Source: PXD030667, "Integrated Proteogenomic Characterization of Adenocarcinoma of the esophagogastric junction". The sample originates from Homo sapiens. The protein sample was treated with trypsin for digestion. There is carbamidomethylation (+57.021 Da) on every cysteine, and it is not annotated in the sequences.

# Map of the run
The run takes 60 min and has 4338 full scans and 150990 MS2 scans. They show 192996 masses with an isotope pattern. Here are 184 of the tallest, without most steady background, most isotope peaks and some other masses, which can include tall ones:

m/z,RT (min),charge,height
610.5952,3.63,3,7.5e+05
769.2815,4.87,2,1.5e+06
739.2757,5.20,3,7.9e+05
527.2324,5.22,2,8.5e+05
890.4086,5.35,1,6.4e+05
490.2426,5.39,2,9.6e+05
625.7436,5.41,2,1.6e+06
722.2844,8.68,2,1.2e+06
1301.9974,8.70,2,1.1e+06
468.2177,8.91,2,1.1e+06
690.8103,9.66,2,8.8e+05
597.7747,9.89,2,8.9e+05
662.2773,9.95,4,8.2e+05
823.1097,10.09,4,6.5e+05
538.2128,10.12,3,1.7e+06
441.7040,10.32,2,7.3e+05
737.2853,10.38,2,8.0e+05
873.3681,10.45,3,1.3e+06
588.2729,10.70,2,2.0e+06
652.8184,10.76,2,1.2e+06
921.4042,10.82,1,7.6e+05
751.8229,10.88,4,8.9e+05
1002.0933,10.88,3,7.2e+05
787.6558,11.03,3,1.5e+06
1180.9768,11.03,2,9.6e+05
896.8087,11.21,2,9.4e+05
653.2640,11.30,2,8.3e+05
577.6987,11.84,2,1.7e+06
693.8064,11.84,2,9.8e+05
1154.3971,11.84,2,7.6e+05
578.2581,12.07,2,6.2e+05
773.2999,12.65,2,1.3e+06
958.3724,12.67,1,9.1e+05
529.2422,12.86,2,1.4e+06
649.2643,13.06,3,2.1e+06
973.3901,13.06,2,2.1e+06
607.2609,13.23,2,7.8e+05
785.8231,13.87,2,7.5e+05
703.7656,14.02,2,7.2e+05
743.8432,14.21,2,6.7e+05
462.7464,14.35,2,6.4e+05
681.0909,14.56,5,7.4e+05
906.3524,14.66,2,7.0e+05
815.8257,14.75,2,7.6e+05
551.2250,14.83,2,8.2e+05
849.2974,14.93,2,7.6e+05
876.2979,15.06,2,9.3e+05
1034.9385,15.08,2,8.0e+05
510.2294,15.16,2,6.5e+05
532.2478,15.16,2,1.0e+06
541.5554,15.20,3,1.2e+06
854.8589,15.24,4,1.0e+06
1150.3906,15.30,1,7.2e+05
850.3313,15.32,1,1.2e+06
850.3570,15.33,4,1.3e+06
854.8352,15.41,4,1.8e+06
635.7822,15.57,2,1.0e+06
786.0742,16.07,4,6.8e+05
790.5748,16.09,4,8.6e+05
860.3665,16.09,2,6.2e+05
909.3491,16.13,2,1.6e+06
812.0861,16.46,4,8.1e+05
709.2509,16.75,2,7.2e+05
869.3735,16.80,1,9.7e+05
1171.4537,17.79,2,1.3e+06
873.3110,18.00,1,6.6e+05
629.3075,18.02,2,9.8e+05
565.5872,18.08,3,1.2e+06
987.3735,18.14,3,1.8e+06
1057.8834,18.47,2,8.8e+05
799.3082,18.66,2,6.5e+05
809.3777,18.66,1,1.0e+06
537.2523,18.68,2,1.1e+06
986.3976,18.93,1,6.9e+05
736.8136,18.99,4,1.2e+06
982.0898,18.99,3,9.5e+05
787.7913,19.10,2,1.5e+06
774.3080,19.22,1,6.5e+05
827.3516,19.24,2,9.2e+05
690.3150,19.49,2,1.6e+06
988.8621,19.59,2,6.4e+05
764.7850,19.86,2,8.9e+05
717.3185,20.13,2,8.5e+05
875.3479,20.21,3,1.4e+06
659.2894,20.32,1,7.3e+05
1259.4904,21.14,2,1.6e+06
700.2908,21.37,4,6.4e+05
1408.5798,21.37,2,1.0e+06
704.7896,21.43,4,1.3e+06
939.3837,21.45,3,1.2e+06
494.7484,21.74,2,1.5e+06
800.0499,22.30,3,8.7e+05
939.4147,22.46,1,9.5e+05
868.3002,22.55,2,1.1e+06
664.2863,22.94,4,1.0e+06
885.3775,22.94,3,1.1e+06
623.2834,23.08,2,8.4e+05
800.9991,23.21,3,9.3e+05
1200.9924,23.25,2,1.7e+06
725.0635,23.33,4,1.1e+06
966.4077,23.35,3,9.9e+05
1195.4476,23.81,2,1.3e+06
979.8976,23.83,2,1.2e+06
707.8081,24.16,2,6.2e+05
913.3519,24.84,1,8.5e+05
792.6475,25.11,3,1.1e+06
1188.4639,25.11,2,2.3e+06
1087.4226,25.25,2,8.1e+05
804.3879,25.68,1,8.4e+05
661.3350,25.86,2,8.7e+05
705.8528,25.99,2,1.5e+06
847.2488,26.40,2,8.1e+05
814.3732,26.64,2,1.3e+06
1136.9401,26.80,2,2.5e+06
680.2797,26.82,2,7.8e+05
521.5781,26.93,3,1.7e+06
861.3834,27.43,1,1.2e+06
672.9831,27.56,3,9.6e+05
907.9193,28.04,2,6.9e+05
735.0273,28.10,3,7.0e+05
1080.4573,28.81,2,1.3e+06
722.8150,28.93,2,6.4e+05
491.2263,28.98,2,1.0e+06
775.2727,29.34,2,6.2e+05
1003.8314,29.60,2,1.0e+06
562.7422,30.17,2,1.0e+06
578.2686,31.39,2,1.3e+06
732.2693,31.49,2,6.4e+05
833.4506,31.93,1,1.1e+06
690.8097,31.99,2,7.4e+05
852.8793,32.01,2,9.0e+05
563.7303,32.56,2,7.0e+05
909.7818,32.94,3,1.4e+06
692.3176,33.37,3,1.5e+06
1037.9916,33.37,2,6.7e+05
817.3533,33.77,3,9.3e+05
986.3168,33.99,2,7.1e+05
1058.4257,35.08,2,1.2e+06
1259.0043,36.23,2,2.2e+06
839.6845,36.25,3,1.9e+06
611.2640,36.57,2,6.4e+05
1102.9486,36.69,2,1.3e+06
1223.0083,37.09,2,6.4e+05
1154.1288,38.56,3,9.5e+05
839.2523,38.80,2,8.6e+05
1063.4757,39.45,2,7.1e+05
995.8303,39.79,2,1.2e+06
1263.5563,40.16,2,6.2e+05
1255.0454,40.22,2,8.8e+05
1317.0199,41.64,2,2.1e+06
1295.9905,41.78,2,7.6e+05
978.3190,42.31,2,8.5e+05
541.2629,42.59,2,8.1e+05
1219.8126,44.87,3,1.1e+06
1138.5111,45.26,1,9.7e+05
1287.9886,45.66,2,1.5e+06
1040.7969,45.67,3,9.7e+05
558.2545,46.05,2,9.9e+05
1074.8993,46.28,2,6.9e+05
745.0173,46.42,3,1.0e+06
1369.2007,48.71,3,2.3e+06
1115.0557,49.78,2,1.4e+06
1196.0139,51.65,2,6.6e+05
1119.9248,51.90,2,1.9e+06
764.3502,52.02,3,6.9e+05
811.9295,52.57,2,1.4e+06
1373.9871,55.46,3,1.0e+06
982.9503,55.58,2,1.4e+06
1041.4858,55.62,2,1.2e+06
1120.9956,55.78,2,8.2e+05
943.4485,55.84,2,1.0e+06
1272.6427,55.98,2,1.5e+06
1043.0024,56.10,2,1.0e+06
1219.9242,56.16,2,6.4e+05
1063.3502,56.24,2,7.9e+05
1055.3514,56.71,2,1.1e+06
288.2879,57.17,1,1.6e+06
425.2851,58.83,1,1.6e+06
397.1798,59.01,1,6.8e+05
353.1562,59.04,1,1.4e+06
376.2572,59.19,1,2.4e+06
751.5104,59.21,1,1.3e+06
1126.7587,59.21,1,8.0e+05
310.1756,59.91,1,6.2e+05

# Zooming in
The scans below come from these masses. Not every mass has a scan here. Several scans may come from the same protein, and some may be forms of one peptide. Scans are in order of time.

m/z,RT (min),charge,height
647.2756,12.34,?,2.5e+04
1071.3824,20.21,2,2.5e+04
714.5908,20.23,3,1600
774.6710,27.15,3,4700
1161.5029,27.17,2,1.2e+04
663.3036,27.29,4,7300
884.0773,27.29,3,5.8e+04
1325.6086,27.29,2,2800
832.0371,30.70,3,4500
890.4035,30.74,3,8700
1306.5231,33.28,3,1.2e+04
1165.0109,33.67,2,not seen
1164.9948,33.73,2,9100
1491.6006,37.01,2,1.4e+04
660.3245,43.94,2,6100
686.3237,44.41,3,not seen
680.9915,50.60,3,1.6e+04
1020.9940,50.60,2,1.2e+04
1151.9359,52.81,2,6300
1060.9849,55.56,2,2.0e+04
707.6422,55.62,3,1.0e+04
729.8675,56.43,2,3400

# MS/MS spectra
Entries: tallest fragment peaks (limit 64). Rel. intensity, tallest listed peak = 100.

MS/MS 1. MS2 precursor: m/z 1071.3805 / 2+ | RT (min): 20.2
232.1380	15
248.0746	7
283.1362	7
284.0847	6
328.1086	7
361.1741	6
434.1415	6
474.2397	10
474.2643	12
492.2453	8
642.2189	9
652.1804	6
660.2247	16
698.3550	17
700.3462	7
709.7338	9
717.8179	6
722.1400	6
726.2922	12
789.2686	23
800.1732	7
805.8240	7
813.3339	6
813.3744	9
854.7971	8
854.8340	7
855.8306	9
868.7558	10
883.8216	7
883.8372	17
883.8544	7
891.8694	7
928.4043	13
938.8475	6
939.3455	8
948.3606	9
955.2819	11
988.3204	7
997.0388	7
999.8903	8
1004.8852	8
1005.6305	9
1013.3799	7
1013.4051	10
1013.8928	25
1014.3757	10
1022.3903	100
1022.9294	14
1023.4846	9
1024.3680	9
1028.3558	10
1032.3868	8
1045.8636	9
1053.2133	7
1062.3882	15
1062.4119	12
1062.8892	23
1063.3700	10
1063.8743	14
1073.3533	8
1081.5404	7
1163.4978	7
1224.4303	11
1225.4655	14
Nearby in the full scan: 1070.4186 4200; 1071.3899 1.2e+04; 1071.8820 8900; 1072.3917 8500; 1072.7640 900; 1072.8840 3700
Peak annotations:
m/z 232.1380: y2 +GR
m/z 361.1741: y3 +E
m/z 474.2643: y4 +L
m/z 698.3550: y6 +SH
m/z 813.3744: y7 +D
m/z 928.4043: y8 +D
m/z 1224.4303: y10 +S(+79.97)E
m/z 854.8340: y14^2
m/z 248.0746: b2 +SC
m/z 434.1415: b4 +EG
m/z 660.2247: b6 +PE
m/z 789.2686: b7 +E
m/z 805.8240: y14-98^2
m/z 938.8475: y16-18^2
m/z 939.3455: y16-17^2
m/z 642.2189: b6-18
m/z 1022.3903: prec-98^2
m/z 1062.3882: prec-18^2
m/z 1062.8892: prec-17^2
m/z 652.1804: PEEES(+79.97) internal
Rank 1: SCEGPEEES(+79.97)EDDSHLEGR [high]

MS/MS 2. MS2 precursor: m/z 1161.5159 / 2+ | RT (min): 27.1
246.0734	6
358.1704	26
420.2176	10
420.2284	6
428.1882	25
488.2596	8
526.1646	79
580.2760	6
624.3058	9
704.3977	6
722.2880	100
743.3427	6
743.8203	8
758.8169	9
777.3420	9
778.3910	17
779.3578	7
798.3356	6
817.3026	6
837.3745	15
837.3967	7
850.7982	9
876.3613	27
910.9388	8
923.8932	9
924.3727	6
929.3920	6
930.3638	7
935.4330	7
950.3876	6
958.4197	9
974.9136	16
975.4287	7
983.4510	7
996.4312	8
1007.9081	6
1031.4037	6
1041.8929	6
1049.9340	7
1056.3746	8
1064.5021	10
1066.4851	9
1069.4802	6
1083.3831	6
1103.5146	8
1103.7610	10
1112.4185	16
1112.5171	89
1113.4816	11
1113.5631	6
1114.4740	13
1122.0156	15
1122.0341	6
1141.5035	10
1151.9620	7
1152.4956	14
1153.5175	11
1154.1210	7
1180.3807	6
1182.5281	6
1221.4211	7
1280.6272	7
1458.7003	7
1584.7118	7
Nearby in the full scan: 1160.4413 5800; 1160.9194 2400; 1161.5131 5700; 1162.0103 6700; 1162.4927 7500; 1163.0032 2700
Peak annotations:
m/z 358.1704: y4
m/z 837.3745: y9
m/z 1066.4851: y11 +TQ
m/z 526.1646: b4
m/z 722.2880: b6 +PV
m/z 876.3613: b8 +PG
m/z 1141.5035: b11 +PPA
m/z 743.3427: y16-18^2
m/z 743.8203: y16-17^2
m/z 428.1882: b4-98
m/z 624.3058: b6-98
m/z 778.3910: b8-98
m/z 1112.5171: prec-98^2
m/z 1152.4956: prec-18^2
Rank 1: RS(+79.97)SDPVPGPPADTQPSASHPGGQ [low]; alternatively RSS(+79.97)DPVPGPPADTQPSASHPGGQ [very low]
The peaks do not settle the modification site.

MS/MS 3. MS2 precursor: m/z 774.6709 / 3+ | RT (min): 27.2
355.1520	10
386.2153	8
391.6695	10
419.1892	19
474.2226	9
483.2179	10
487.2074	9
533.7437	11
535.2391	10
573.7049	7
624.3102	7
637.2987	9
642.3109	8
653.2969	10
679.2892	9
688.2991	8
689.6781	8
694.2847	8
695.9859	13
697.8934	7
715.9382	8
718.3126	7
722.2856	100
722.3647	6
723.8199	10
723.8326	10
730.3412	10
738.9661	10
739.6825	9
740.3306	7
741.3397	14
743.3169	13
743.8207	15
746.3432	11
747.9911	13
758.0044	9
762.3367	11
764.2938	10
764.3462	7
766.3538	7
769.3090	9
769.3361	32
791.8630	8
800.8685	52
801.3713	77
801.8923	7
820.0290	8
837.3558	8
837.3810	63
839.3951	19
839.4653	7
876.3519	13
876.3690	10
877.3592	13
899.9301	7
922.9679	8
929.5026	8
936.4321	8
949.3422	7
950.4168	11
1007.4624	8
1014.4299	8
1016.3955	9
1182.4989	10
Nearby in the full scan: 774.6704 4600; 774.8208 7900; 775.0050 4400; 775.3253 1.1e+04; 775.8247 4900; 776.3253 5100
Peak annotations:
m/z 653.2969: y7
m/z 740.3306: y8 +S
m/z 837.3810: y9 +P
m/z 419.1892: y9^2
m/z 483.2179: y10^2 +Q
m/z 533.7437: y11^2 +T
m/z 723.8326: y15^2
m/z 800.8685: y17^2 +PG
m/z 722.2856: b6
m/z 876.3690: b8 +PG
m/z 487.2074: b9^2 +P
m/z 679.2892: b13^2
m/z 743.3169: b14^2 +Q
m/z 474.2226: y10-18^2
m/z 743.8207: y16-17^2
m/z 624.3102: b6-98
m/z 694.2847: a6
m/z 801.3713: y17^2 isotope
Rank 1: RSS(+79.97)DPVPGPPADTQPSASHPGGQ [low]; alternatively RS(+79.97)SDPVPGPPADTQPSASHPGGQ [low]
The peaks do not settle the modification site.

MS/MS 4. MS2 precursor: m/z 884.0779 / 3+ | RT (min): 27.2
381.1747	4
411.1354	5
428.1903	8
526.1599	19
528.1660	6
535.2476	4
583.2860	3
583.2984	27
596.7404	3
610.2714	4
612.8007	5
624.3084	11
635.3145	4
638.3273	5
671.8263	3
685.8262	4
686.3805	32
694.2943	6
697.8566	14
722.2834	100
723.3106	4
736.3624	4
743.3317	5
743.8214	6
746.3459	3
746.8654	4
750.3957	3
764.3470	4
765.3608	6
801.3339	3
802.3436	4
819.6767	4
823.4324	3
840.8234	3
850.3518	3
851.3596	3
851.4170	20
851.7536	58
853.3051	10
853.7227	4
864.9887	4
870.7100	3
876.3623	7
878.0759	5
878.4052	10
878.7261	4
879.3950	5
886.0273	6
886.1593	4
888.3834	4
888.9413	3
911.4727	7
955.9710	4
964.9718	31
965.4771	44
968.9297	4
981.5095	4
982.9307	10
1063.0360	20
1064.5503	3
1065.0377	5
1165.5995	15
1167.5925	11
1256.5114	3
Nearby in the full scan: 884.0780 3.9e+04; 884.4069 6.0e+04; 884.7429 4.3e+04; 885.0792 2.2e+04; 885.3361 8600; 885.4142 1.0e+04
Peak annotations:
m/z 686.3805: y7
m/z 823.4324: y8 +H
m/z 981.5095: y10 +AS
m/z 1165.5995: y12 +PS
m/z 583.2984: y12^2
m/z 697.8566: y14^2 +TQ
m/z 964.9718: y20^2
m/z 1063.0360: y22^2 +PV
m/z 411.1354: b3 +RS(+79.97)S
m/z 526.1599: b4 +D
m/z 722.2834: b6 +PV
m/z 876.3623: b8 +PG
m/z 1256.5114: b12
m/z 743.3317: b14^2 +TQ
m/z 982.9307: b19^2
m/z 638.3273: y13-18^2
m/z 746.8654: y15-17^2
m/z 955.9710: y20-18^2
m/z 428.1903: b4-98
m/z 624.3084: b6-98
m/z 801.3339: b7-18
m/z 694.2943: a6
m/z 851.4170: prec-98^3
m/z 878.0759: prec-18^3
m/z 878.4052: prec-17^3
m/z 381.1747: PPAD internal
m/z 535.2476: PGPPAD internal
m/z 851.7536: prec-98^3 isotope
m/z 965.4771: y20^2 isotope
Rank 1: RS(+79.97)SDPVPGPPADTQPSASHPGGQSLK [low]; alternatively RSS(+79.97)DPVPGPPADTQPSASHPGGQSLK [very low]
The peaks do not settle the modification site.

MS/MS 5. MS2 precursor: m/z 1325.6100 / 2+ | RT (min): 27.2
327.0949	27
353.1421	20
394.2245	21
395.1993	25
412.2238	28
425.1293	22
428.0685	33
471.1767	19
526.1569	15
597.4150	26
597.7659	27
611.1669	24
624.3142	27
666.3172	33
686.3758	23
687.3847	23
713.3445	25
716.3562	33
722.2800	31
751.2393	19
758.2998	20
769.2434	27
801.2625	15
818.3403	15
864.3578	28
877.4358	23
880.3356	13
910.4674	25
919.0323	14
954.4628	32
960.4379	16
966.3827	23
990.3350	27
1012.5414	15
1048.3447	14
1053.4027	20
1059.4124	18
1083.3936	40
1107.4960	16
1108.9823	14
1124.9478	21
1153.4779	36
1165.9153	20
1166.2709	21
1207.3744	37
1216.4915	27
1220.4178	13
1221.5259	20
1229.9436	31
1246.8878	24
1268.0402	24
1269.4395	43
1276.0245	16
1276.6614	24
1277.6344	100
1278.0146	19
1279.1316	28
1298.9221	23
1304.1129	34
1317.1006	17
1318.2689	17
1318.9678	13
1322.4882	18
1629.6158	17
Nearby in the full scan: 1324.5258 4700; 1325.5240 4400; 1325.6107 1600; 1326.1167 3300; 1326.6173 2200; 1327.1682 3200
Peak annotations:
m/z 686.3758: y7
m/z 910.4674: y9 +SH
m/z 526.1569: b4
m/z 722.2800: b6 +PV
m/z 624.3142: b6-98
m/z 1317.1006: prec-17^2
Rank 1: RSS(+79.97)DPVPGPPADTQPSASHPGGQSLK [very low]; alternatively RS(+79.97)SDPVPGPPADTQPSASHPGGQSLK [very low]
The peaks do not settle the modification site.

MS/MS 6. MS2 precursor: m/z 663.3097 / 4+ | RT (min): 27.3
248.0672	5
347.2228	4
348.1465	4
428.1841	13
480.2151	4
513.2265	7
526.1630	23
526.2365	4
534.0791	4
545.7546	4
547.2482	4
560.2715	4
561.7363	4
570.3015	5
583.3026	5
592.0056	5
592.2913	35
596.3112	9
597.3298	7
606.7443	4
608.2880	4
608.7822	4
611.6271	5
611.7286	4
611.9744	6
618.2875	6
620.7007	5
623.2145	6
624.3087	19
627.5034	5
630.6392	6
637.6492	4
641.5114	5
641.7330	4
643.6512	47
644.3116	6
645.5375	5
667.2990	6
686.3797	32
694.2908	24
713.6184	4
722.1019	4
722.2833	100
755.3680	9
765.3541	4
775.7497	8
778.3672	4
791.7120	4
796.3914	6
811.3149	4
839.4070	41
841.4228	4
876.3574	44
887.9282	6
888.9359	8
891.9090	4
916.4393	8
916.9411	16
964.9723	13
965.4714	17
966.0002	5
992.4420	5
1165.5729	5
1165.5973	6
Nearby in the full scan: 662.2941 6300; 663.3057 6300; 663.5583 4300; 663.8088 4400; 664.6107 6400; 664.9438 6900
Peak annotations:
m/z 347.2228: y3 +SLK
m/z 686.3797: y7
m/z 1165.5973: y12
m/z 583.3026: y12^2
m/z 755.3680: y15^2 +DTQ
m/z 839.4070: y17^2 +PA
m/z 887.9282: y18^2 +P
m/z 592.2913: y18^3
m/z 916.4393: y19^2 +G
m/z 964.9723: y20^2 +P
m/z 643.6512: y20^3
m/z 526.1630: b4
m/z 623.2145: b5 +P
m/z 722.2833: b6 +V
m/z 876.3574: b8 +PG
m/z 428.1841: b4-98
m/z 624.3087: b6-98
m/z 694.2908: a6
m/z 480.2151: PSASH internal
m/z 513.2265: PADTQ internal
m/z 916.9411: y19^2 isotope
m/z 965.4714: y20^2 isotope
Rank 1: RS(+79.97)SDPVPGPPADTQPSASHPGGQSLK [low]; alternatively RSS(+79.97)DPVPGPPADTQPSASHPGGQSLK [low]
The peaks do not settle the modification site.

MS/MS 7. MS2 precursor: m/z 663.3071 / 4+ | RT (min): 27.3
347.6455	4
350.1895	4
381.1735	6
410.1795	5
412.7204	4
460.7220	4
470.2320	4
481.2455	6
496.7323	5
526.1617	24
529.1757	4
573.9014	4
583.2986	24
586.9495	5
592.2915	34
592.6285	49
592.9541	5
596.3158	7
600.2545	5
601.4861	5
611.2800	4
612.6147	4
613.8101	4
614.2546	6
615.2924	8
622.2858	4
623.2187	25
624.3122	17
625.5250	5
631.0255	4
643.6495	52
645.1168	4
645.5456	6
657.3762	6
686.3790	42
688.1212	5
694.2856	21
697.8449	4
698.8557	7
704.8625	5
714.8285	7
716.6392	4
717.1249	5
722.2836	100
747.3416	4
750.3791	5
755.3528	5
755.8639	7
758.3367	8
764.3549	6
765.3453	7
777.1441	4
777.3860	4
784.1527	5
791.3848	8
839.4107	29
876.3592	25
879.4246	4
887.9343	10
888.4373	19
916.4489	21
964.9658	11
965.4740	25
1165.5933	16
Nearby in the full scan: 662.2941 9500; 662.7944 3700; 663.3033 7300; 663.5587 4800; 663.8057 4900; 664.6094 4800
Peak annotations:
m/z 686.3790: y7
m/z 1165.5933: y12
m/z 583.2986: y12^2
m/z 697.8449: y14^2 +TQ
m/z 755.3528: y15^2 +D
m/z 839.4107: y17^2 +PA
m/z 887.9343: y18^2 +P
m/z 592.2915: y18^3
m/z 916.4489: y19^2 +G
m/z 964.9658: y20^2 +P
m/z 643.6495: y20^3
m/z 526.1617: b4
m/z 623.2187: b5 +P
m/z 722.2836: b6 +V
m/z 876.3592: b8 +PG
m/z 879.4246: y18-17^2
m/z 624.3122: b6-98
m/z 694.2856: a6
m/z 381.1735: PPAD internal
m/z 592.6285: y18^3 isotope
m/z 888.4373: y18^2 isotope
m/z 965.4740: y20^2 isotope
Rank 1: RSS(+79.97)DPVPGPPADTQPSASHPGGQSLK [low]; alternatively RS(+79.97)SDPVPGPPADTQPSASHPGGQSLK [low]
The peaks do not settle the modification site.

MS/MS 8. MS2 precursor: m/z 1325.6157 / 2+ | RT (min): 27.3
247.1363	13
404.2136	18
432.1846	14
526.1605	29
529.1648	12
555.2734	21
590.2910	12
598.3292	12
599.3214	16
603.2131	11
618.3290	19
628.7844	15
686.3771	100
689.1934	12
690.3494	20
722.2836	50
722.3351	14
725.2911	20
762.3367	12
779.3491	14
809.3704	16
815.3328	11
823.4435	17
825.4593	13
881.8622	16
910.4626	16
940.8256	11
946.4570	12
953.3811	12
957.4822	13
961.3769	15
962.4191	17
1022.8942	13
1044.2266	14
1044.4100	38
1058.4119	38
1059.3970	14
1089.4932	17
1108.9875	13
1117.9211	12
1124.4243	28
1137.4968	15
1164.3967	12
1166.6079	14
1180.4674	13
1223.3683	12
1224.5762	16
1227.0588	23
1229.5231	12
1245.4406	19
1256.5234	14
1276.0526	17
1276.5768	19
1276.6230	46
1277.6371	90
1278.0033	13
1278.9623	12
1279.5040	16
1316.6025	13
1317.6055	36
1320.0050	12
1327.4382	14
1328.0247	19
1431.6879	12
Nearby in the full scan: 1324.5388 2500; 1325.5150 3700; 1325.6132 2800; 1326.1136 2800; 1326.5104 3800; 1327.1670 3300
Peak annotations:
m/z 686.3771: y7
m/z 823.4435: y8 +H
m/z 910.4626: y9 +S
m/z 526.1605: b4
m/z 722.2836: b6 +PV
m/z 1256.5234: b12
m/z 1276.6230: prec-98^2
m/z 1316.6025: prec-18^2
Rank 1: RSS(+79.97)DPVPGPPADTQPSASHPGGQSLK [very low]; alternatively RS(+79.97)SDPVPGPPADTQPSASHPGGQSLK [very low]
The peaks do not settle the modification site.

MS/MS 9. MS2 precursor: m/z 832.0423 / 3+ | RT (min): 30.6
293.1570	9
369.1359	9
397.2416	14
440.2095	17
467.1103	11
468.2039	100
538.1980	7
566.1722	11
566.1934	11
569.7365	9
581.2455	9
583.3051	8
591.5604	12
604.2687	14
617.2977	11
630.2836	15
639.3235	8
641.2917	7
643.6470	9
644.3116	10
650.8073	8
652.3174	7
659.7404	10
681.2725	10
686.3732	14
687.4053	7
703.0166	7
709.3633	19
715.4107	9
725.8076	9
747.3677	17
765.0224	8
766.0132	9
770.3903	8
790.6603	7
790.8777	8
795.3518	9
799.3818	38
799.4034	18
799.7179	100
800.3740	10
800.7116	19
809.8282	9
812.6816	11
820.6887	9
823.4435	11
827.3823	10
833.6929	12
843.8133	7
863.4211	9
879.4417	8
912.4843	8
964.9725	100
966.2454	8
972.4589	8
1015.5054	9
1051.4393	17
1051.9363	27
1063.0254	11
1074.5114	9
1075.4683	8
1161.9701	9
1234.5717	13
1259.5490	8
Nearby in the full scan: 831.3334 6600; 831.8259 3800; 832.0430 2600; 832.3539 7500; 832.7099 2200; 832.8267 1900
Peak annotations:
m/z 686.3732: y7
m/z 823.4435: y8 +H
m/z 583.3051: y12^2
m/z 790.8777: y16^2
m/z 964.9725: y20^2
m/z 1063.0254: y22^2 +PV
m/z 747.3677: y23^3 +D
m/z 467.1103: b4
m/z 566.1934: b5 +V
m/z 879.4417: y18-17^2
m/z 369.1359: b4-98
m/z 468.2039: b5-98
m/z 799.3818: prec-98^3
m/z 799.7179: prec-98^3 isotope
Rank 1: S(+79.97)SDPVPGPPADTQPSASHPGGQSLK [medium]; alternatively SS(+79.97)DPVPGPPADTQPSASHPGGQSLK [very low]
The peaks do not settle the modification site.

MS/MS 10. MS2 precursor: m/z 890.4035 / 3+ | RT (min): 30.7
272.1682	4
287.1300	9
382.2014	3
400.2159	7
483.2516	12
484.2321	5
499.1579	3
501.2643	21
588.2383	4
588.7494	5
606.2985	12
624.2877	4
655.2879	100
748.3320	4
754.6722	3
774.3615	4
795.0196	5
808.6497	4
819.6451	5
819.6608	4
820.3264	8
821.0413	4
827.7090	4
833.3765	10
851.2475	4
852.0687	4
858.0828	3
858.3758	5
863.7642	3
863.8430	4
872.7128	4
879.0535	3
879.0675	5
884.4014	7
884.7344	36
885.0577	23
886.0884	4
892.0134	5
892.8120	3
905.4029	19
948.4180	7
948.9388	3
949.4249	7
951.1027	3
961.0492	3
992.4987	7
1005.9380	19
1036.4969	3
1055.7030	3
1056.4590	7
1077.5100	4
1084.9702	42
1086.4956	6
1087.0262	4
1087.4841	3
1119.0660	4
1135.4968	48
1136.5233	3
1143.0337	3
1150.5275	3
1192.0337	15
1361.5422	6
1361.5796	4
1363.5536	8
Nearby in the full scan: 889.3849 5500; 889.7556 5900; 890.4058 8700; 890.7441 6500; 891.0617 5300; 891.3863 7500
Peak annotations:
m/z 272.1682: y2 +PR
m/z 948.4180: y17^2
m/z 1005.9380: y18^2 +D
m/z 1056.4590: y19^2 +T
m/z 1084.9702: y20^2 +G
m/z 1135.4968: y21^2 +T
m/z 1192.0337: y22^2 +L
m/z 287.1300: b3 +TAN
m/z 400.2159: b4 +L
m/z 501.2643: b5 +T
m/z 774.3615: b8 +GTD
m/z 1087.4841: b11 +SPE
m/z 1086.4956: y21-98^2
m/z 1143.0337: y22-98^2
m/z 382.2014: b4-18
m/z 483.2516: b5-18
m/z 484.2321: b5-17
m/z 1150.5275: b23-98^2
m/z 884.4014: prec-18^3
m/z 884.7344: prec-17^3
Rank 1: TANLTGTDSPETDASASLQQNKS(+79.97)PR [medium]; alternatively TANLTGTDSPETDASAS(+79.97)LQQNKSPR [very low]
The peaks do not settle the modification site.

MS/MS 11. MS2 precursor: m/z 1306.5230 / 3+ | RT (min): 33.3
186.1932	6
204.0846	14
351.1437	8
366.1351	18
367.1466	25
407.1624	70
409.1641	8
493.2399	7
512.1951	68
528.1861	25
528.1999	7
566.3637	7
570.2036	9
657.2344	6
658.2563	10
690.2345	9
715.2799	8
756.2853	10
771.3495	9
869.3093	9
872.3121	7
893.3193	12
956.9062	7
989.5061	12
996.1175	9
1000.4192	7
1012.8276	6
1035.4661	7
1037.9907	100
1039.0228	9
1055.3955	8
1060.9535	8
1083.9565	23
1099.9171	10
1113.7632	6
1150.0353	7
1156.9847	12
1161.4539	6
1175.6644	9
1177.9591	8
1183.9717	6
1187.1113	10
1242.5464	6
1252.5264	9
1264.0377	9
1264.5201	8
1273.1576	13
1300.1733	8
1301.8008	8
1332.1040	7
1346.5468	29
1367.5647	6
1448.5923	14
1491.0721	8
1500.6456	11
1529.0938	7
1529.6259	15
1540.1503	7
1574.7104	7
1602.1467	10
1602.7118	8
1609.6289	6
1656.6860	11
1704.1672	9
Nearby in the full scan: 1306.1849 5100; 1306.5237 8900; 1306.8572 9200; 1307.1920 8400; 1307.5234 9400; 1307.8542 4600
Peak annotations: none
Rank 1: unassigned

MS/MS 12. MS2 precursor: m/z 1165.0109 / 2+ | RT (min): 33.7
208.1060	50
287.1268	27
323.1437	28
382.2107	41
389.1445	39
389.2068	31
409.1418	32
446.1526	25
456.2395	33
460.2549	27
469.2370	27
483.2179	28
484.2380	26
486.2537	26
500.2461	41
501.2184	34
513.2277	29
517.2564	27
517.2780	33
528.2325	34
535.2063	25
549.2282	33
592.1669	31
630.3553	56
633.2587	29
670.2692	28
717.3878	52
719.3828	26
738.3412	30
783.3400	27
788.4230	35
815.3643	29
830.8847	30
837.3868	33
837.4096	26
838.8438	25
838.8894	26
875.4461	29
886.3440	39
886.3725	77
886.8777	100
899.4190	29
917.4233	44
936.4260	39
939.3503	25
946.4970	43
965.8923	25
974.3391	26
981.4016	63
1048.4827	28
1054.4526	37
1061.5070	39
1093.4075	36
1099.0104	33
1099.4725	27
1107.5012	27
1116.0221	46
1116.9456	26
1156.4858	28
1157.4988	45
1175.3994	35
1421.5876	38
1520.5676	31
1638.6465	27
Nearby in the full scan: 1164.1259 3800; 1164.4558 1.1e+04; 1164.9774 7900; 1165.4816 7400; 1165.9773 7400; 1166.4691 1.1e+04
Peak annotations:
m/z 389.2068: y3 +QNK
m/z 517.2780: y4 +Q
m/z 630.3553: y5 +L
m/z 717.3878: y6 +S
m/z 788.4230: y7 +A
m/z 875.4461: y8 +S
m/z 946.4970: y9 +A
m/z 1061.5070: y10 +D
m/z 886.3725: y16^2
m/z 500.2461: y4-17
m/z 837.3868: y16-98^2
m/z 382.2107: b4-18
m/z 484.2380: b5-17
m/z 1116.0221: prec-98^2
m/z 1156.4858: prec-17^2
m/z 886.8777: y16^2 isotope
Rank 1: TANLTGTDS(+79.97)PETDASASLQQNK [medium]; alternatively T(+79.97)ANLTGTDSPETDASASLQQNK [very low]; alternatively TANLT(+79.97)GTDSPETDASASLQQNK [very low]
The peaks do not settle the modification site.

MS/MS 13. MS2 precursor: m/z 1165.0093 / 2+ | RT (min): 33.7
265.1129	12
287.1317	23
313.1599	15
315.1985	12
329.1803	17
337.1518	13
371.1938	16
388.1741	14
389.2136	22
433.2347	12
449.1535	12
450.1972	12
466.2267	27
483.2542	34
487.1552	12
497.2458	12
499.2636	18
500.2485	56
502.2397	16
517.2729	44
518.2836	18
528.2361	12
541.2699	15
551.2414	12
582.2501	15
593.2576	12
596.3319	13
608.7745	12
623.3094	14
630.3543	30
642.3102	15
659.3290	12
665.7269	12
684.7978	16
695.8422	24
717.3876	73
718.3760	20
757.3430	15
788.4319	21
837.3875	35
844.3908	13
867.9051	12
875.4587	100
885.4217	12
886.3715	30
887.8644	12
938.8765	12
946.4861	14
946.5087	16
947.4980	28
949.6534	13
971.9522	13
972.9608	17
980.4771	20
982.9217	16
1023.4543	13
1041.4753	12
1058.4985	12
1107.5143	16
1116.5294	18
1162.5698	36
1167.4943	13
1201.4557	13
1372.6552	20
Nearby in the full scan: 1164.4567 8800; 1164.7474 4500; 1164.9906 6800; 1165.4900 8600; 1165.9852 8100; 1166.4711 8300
Peak annotations:
m/z 389.2136: y3 +QNK
m/z 517.2729: y4 +Q
m/z 630.3543: y5 +L
m/z 717.3876: y6 +S
m/z 788.4319: y7 +A
m/z 875.4587: y8 +S
m/z 946.4861: y9 +A
m/z 1162.5698: y11 +TD
m/z 886.3715: y16^2
m/z 287.1317: b3 +TAN
m/z 659.3290: b7
m/z 499.2636: y4-18
m/z 500.2485: y4-17
m/z 837.3875: y16-98^2
m/z 972.9608: y19-98^2
m/z 483.2542: b5-18
m/z 541.2699: b6-17
m/z 642.3102: b7-17
m/z 757.3430: b8-17
m/z 329.1803: NLT internal
Rank 1: TANLTGTDS(+79.97)PETDASASLQQNK [fairly high]

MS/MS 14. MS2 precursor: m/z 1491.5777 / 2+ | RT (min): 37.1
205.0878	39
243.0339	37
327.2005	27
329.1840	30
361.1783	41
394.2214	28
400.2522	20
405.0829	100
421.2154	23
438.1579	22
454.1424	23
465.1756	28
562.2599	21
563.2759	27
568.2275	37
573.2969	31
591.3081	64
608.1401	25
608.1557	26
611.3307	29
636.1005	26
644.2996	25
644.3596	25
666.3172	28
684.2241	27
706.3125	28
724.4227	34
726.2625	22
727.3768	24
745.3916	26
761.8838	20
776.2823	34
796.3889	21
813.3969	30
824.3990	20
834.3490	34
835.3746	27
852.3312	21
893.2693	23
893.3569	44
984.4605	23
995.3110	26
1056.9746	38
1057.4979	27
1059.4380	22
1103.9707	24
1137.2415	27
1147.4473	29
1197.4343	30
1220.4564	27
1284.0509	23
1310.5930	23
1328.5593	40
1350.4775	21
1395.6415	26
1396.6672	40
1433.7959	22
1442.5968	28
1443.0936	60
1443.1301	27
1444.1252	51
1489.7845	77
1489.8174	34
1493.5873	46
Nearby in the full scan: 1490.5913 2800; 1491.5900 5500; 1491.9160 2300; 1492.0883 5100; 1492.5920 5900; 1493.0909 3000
Peak annotations:
m/z 611.3307: y5
m/z 893.3569: y7 +DS(+79.97)
m/z 329.1840: b4
m/z 834.3490: y15-98^2
m/z 1147.4473: y20-98^2
m/z 1442.5968: prec-98^2
m/z 1443.0936: prec-98^2 isotope
Rank 1: SAVAVYSYSCEGPEEESEDDS(+79.97)HLEGR [low]; alternatively SAVAVYSYSCEGPEEES(+79.97)EDDSHLEGR [very low]
The peaks do not settle the modification site.

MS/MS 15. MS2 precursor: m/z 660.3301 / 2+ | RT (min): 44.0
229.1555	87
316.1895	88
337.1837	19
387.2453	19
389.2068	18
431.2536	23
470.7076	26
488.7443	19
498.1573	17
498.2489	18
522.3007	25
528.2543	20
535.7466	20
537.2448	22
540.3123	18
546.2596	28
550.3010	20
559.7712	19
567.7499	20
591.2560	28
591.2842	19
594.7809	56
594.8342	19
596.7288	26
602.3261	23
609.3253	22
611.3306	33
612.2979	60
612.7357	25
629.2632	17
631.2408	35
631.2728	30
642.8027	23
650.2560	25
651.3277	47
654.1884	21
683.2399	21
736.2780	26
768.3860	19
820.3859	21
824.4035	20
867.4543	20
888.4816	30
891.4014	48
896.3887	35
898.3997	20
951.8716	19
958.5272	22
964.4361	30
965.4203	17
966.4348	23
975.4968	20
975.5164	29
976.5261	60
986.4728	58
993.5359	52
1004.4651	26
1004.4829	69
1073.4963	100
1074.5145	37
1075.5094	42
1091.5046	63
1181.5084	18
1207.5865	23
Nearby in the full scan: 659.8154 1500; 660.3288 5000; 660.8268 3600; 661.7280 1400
Peak annotations:
m/z 229.1555: y2 +PL
m/z 316.1895: y3 +S
m/z 964.4361: y9
m/z 540.3123: b6
m/z 891.4014: b9 +S(+79.97)PS
m/z 1004.4829: b10 +L
m/z 1091.5046: b11 +S
m/z 546.2596: b11^2
m/z 594.7809: b12^2 +P
m/z 1074.5145: y10-18
m/z 1075.5094: y10-17
m/z 522.3007: b6-18
m/z 609.3253: b7-98
m/z 986.4728: b10-18
m/z 993.5359: b11-98
m/z 1073.4963: b11-18
m/z 537.2448: b11-18^2
m/z 651.3277: prec-18^2
Rank 1: LGGKPSS(+79.97)PSLSPL [high]

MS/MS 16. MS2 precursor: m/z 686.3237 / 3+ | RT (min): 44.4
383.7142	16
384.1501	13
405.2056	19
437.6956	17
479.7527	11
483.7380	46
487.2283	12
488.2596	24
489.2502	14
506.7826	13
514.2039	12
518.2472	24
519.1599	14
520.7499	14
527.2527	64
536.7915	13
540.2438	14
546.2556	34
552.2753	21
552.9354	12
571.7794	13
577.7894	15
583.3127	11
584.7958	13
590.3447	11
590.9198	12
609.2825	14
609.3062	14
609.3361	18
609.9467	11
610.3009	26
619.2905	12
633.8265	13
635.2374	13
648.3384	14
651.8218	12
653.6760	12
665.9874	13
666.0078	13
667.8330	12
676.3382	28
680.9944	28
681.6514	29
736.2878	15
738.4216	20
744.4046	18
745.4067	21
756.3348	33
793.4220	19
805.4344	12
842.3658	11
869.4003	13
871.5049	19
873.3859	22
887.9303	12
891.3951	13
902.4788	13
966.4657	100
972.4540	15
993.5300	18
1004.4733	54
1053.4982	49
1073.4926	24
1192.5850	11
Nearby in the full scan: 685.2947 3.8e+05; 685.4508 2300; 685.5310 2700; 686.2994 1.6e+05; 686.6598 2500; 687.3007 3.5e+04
Compared with scan 15, the neutral mass is about 737.30 Da heavier. Recurring here: scan 15's b9, b10 and b11^2. Moved by the same mass: that scan's y2 to 966.4657 (y9 here), y3 to 1053.4982 (y10 here).
Peak annotations:
m/z 405.2056: y4
m/z 552.2753: y5 +F
m/z 609.3062: y6 +G
m/z 756.3348: y7 +M(+15.99)
m/z 966.4657: y9 +PL
m/z 483.7380: y9^2
m/z 1053.4982: y10 +S
m/z 527.2527: y10^2
m/z 972.4540: y19^2
m/z 891.3951: b9
m/z 1004.4733: b10 +L
m/z 546.2556: b11^2 +S
m/z 518.2472: y10-18^2
m/z 842.3658: y16-18^2
m/z 609.3361: b7-98
m/z 793.4220: b9-98
m/z 873.3859: b9-18
m/z 437.6956: b9-17^2
m/z 993.5300: b11-98
m/z 1073.4926: b11-18
m/z 653.6760: prec-98^3
m/z 619.2905: PLM(+15.99)GFG internal
Rank 1: LGGKPSS(+79.97)PSLSPLM(+15.99)GFGSNK [low]; alternatively LGGKPS(+79.97)SPSLSPLM(+15.99)GFGSNK [very low]
The peaks do not settle the modification site.

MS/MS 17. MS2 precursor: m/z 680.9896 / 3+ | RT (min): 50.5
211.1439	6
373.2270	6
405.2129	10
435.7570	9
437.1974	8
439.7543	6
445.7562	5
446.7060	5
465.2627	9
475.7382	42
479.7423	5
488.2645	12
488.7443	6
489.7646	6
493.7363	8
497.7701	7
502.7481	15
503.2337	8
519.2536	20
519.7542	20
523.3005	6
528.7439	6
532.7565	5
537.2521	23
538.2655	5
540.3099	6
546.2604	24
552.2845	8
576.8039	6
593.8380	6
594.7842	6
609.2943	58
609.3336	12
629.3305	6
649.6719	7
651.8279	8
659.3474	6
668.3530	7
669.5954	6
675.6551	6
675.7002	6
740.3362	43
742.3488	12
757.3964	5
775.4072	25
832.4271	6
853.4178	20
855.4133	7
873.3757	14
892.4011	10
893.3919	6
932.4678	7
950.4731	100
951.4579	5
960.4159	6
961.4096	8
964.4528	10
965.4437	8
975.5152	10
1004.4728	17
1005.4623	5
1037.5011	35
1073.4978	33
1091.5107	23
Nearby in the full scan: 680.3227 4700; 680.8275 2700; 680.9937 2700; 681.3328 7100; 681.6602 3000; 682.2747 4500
Against scan 15, the neutral mass is about 721.30 Da heavier. Shared peaks include scan 15's b6, b10, b11, b11^2 and b12^2. Moved by the same mass: that scan's y2 to 950.4731 (y9 here), y3 to 1037.5011 (y10 here).
Peak annotations:
m/z 405.2129: y4
m/z 552.2845: y5 +F
m/z 609.2943: y6 +G
m/z 740.3362: y7 +M
m/z 853.4178: y8 +L
m/z 950.4731: y9 +P
m/z 475.7382: y9^2
m/z 1037.5011: y10 +S
m/z 519.2536: y10^2
m/z 964.4528: y19^2
m/z 540.3099: b6
m/z 1004.4728: b10
m/z 502.7481: b10^2
m/z 1091.5107: b11 +S
m/z 546.2604: b11^2
m/z 594.7842: b12^2 +P
m/z 932.4678: y9-18
m/z 742.3488: y14-18^2
m/z 609.3336: b7-98
m/z 873.3757: b9-18
m/z 437.1974: b9-18^2
m/z 493.7363: b10-18^2
m/z 1073.4978: b11-18
m/z 537.2521: b11-18^2
m/z 211.1439: PL internal
m/z 519.7542: y10^2 isotope
Rank 1: LGGKPSS(+79.97)PSLSPLMGFGSNK [fairly high]

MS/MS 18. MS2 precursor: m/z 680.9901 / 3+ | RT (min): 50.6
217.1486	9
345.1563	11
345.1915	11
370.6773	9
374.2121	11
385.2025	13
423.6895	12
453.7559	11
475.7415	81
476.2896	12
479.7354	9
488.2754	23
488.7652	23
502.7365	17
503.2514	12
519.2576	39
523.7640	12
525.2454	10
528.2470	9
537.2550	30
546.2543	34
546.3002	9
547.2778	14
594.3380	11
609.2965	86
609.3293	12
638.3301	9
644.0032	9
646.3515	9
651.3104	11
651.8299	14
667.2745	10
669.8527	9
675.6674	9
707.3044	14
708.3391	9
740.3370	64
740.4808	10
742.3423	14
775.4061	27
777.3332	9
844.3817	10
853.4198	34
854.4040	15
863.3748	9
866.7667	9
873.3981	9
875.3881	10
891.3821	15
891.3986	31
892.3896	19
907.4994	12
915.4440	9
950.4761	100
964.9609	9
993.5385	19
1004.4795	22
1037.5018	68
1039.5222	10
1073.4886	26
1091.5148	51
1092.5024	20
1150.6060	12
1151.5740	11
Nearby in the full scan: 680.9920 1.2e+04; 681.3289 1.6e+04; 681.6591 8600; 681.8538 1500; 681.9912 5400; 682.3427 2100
The same precursor as scan 17 and at about the same time. The peaks in common include that scan's b11^2, y6, y7, y8, y9, y9^2, y10 and y10^2.
Peak annotations:
m/z 609.2965: y6
m/z 740.3370: y7 +M
m/z 370.6773: y7^2
m/z 853.4198: y8 +L
m/z 950.4761: y9 +P
m/z 475.7415: y9^2
m/z 1037.5018: y10 +S
m/z 519.2576: y10^2
m/z 1150.6060: y11 +L
m/z 707.3044: b7
m/z 891.3986: b9 +PS
m/z 1004.4795: b10 +L
m/z 502.7365: b10^2
m/z 1091.5148: b11 +S
m/z 546.2543: b11^2
m/z 742.3423: y14-18^2
m/z 609.3293: b7-98
m/z 345.1563: b7-18^2
m/z 873.3981: b9-18
m/z 453.7559: b10-98^2
m/z 993.5385: b11-98
m/z 1073.4886: b11-18
m/z 537.2550: b11-18^2
m/z 708.3391: b14-17^2
Rank 1: LGGKPSS(+79.97)PSLSPLMGFGSNK [low]; alternatively LGGKPS(+79.97)SPSLSPLMGFGSNK [very low]
The peaks do not settle the modification site.

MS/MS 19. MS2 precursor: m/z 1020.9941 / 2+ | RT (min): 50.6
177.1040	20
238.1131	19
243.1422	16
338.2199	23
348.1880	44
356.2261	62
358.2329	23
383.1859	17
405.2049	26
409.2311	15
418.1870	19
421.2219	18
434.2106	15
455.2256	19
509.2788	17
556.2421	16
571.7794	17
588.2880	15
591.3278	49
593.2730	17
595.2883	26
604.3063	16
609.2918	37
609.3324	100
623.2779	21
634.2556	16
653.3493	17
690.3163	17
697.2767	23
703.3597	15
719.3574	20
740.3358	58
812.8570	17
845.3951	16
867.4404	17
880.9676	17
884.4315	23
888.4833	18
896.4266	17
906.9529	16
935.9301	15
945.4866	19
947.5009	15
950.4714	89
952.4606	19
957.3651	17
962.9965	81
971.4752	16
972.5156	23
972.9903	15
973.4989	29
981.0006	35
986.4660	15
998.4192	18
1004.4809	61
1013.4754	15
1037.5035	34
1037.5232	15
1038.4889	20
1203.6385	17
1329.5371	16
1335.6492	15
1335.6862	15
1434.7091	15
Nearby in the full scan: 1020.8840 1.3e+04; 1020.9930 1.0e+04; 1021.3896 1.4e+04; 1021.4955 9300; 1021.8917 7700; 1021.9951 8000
Same neutral mass as scan 17, in a different charge state and at about the same time. The peaks in common include that scan's b10, y4, y6, y7, y9 and y10.
Peak annotations:
m/z 348.1880: y3 +SNK
m/z 405.2049: y4 +G
m/z 609.2918: y6 +GF
m/z 740.3358: y7 +M
m/z 950.4714: y9 +PL
m/z 1037.5035: y10 +S
m/z 935.9301: y18^2
m/z 356.2261: b4
m/z 1004.4809: b10
m/z 243.1422: y2-18
m/z 338.2199: b4-18
m/z 609.3324: b7-98
m/z 986.4660: b10-18
Rank 1: LGGKPSS(+79.97)PSLSPLMGFGSNK [low]; alternatively LGGKPS(+79.97)SPSLSPLMGFGSNK [very low]
The peaks do not settle the modification site.

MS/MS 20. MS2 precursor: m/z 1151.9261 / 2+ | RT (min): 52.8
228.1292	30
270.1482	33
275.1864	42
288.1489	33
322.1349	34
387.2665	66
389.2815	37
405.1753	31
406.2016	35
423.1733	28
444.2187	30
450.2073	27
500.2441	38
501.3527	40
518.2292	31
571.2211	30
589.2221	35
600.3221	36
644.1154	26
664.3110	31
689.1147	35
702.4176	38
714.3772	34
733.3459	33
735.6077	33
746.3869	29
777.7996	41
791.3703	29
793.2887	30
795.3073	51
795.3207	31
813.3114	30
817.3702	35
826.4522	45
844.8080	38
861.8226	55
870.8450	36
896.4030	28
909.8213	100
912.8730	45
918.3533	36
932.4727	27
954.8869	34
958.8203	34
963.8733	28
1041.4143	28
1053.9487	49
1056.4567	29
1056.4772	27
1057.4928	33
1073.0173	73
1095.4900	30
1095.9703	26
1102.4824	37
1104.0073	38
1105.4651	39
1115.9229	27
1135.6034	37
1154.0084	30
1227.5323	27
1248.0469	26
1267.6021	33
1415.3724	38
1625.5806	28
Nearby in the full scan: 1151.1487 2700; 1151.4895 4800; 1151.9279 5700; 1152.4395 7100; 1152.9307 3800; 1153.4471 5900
Peak annotations:
m/z 387.2665: y3 +LVR
m/z 702.4176: y6 +SDI
m/z 932.4727: y8 +DD
m/z 1625.5806: y13
m/z 958.8203: y15^2 +MC
m/z 909.8213: y15-98^2
m/z 270.1482: b3-18
m/z 500.2441: b5-18
Rank 1: LSSVMCDS(+79.97)DES(+79.97)DDSDILVR [fairly high]

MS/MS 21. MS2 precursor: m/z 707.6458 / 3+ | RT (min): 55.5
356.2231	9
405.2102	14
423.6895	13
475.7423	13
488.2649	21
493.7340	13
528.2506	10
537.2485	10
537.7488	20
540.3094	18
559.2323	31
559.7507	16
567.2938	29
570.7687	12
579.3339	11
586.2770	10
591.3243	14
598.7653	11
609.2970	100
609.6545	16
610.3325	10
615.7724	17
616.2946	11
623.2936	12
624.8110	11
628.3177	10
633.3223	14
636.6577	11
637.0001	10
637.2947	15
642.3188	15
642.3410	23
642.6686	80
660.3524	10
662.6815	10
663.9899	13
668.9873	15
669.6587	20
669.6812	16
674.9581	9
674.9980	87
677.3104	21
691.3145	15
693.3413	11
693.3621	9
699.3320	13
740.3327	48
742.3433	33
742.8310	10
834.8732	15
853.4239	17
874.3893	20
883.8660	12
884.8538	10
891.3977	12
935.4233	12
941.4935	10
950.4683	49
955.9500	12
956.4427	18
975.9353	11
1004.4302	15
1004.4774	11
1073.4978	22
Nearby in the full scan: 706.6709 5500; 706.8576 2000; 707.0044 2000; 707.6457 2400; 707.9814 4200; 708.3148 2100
Compared with scan 17, this peptide measures about 79.97 Da heavier. Shared peaks include that scan's b6, b10, y4, y6, y7, y8, y9 and y9^2. Shifted by that mass, divided by the ion's charge: that scan's y10^2 to 559.2323, y19^2 to 1004.4302.
Peak annotations:
m/z 405.2102: y4
m/z 609.2970: y6 +GF
m/z 740.3327: y7 +M
m/z 853.4239: y8 +L
m/z 950.4683: y9 +P
m/z 475.7423: y9^2
m/z 559.2323: y10^2 +S(+79.97)
m/z 615.7724: y11^2 +L
m/z 975.9353: y18^2
m/z 1004.4302: y19^2 +G
m/z 356.2231: b4
m/z 540.3094: b6 +PS
m/z 891.3977: b9 +S(+79.97)PS
m/z 1004.4774: b10 +L
m/z 691.3145: b13^2 +S(+79.97)PL
m/z 742.3433: y14-98^2
m/z 493.7340: b10-18^2
m/z 1073.4978: b11-98
m/z 537.2485: b11-98^2
m/z 642.3188: b13-98^2
m/z 674.9980: prec-98^3
Rank 1: LGGKPSS(+79.97)PSLS(+79.97)PLMGFGSNK [fairly high]; alternatively LGGKPSSPS(+79.97)LS(+79.97)PLMGFGSNK [very low]
The peaks do not settle the modification site.

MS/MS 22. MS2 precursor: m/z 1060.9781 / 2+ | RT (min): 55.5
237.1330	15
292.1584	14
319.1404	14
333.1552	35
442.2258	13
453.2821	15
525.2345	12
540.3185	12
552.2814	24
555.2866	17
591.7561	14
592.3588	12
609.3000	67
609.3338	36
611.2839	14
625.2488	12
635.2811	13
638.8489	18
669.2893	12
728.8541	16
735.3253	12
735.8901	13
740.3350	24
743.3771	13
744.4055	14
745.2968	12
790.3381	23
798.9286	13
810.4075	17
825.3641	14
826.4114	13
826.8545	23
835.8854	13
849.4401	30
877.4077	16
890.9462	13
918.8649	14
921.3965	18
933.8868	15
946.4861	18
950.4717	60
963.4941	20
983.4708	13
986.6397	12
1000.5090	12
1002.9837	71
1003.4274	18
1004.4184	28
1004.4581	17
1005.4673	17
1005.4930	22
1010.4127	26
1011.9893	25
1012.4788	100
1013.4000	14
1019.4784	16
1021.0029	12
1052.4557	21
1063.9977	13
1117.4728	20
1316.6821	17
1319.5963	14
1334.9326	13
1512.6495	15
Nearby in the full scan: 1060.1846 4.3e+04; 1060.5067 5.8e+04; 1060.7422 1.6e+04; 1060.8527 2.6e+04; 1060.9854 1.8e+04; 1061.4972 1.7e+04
The same neutral mass as scan 21, at another charge and at about the same time. The peaks in common include scan 21's b6, y6, y7, y9 and y19^2.
Peak annotations:
m/z 552.2814: y5
m/z 609.3000: y6 +G
m/z 740.3350: y7 +M
m/z 950.4717: y9 +PL
m/z 1117.4728: y10 +S(+79.97)
m/z 1004.4184: y19^2
m/z 453.2821: b5
m/z 540.3185: b6 +S
m/z 1512.6495: b14
m/z 1019.4784: y10-98
m/z 1316.6821: y13-98
m/z 609.3338: b7-98
m/z 1011.9893: prec-98^2
m/z 1052.4557: prec-17^2
Rank 1: LGGKPSS(+79.97)PSLS(+79.97)PLMGFGSNK [medium]; alternatively LGGKPS(+79.97)SPSLS(+79.97)PLMGFGSNK [very low]
The peaks do not settle the modification site.

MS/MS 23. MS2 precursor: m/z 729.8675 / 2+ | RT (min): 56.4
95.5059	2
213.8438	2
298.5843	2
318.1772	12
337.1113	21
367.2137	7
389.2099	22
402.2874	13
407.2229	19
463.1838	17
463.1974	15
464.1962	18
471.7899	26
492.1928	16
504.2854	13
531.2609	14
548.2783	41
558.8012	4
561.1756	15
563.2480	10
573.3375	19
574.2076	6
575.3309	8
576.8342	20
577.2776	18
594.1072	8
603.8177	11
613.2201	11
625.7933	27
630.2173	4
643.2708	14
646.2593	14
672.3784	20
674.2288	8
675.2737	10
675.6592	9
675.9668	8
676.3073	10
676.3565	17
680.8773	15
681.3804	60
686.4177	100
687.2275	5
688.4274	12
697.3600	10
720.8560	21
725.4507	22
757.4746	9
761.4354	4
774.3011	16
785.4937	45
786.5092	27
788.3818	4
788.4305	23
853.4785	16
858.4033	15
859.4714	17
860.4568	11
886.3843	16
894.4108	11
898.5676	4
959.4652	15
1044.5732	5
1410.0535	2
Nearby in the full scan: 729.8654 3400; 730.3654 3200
Peak annotations:
m/z 318.1772: y3 +GNK
m/z 389.2099: y4 +A
m/z 573.3375: y6 +AL
m/z 686.4177: y7 +I
m/z 785.4937: y8 +V
m/z 898.5676: y9 +I
m/z 561.1756: b5
m/z 463.1974: b5-98
m/z 788.4305: b8-98
m/z 859.4714: b9-98
m/z 680.8773: prec-98^2
m/z 720.8560: prec-18^2
Rank 1: (-17.03)-QAS(+79.97)PNIVIALAGNK [high]

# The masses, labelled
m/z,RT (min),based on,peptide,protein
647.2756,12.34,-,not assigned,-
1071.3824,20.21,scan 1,SCEGPEEES(+79.97)EDDSHLEGR,FTO
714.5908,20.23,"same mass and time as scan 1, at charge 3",SCEGPEEES(+79.97)EDDSHLEGR,FTO
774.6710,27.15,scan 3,RSS(+79.97)DPVPGPPADTQPSASHPGGQ (site uncertain),PARD3B
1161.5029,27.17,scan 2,RS(+79.97)SDPVPGPPADTQPSASHPGGQ (site uncertain),PARD3B
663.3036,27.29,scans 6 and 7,RSS(+79.97)DPVPGPPADTQPSASHPGGQSLK (site uncertain),PARD3B
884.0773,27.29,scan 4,RS(+79.97)SDPVPGPPADTQPSASHPGGQSLK (site uncertain),PARD3B
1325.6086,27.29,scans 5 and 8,RSS(+79.97)DPVPGPPADTQPSASHPGGQSLK (only a guess),"PARD3B, if the peptide is right"
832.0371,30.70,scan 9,S(+79.97)SDPVPGPPADTQPSASHPGGQSLK (site uncertain),PARD3B
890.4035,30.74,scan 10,TANLTGTDSPETDASASLQQNKS(+79.97)PR (site uncertain),PARD3B
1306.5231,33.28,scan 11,not assigned,-
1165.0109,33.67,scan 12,TANLTGTDS(+79.97)PETDASASLQQNK (site uncertain),PARD3B
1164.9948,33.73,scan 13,TANLTGTDS(+79.97)PETDASASLQQNK,PARD3B
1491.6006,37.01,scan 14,SAVAVYSYSCEGPEEESEDDS(+79.97)HLEGR (only a guess),"FTO, if the peptide is right"
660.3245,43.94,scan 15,LGGKPSS(+79.97)PSLSPL,PARD3B
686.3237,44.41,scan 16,LGGKPSS(+79.97)PSLSPLM(+15.99)GFGSNK (site uncertain),PARD3B
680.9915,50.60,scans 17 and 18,LGGKPSS(+79.97)PSLSPLMGFGSNK,PARD3B
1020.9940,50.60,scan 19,LGGKPSS(+79.97)PSLSPLMGFGSNK (site uncertain),PARD3B
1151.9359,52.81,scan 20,LSSVMCDS(+79.97)DES(+79.97)DDSDILVR,CCDC82
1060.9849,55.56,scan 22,LGGKPSS(+79.97)PSLS(+79.97)PLMGFGSNK (site uncertain),PARD3B
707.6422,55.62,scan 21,LGGKPSS(+79.97)PSLS(+79.97)PLMGFGSNK (site uncertain),PARD3B
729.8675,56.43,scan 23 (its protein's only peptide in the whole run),(-17.03)-QAS(+79.97)PNIVIALAGNK,RAB5C (rests on one peptide)

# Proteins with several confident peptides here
- Scans 2, 3, 4, 6, 7, 9, 10, 12, 13, 15, 16, 17, 18, 19, 21 and 22: 7 peptides of Partitioning defective 3 homolog B (PARD3B, Q8TEW8). These scans cover residues 139-164, 330-354 and 358-377 of its 1205 residues. Scans 5 and 8 may belong here too.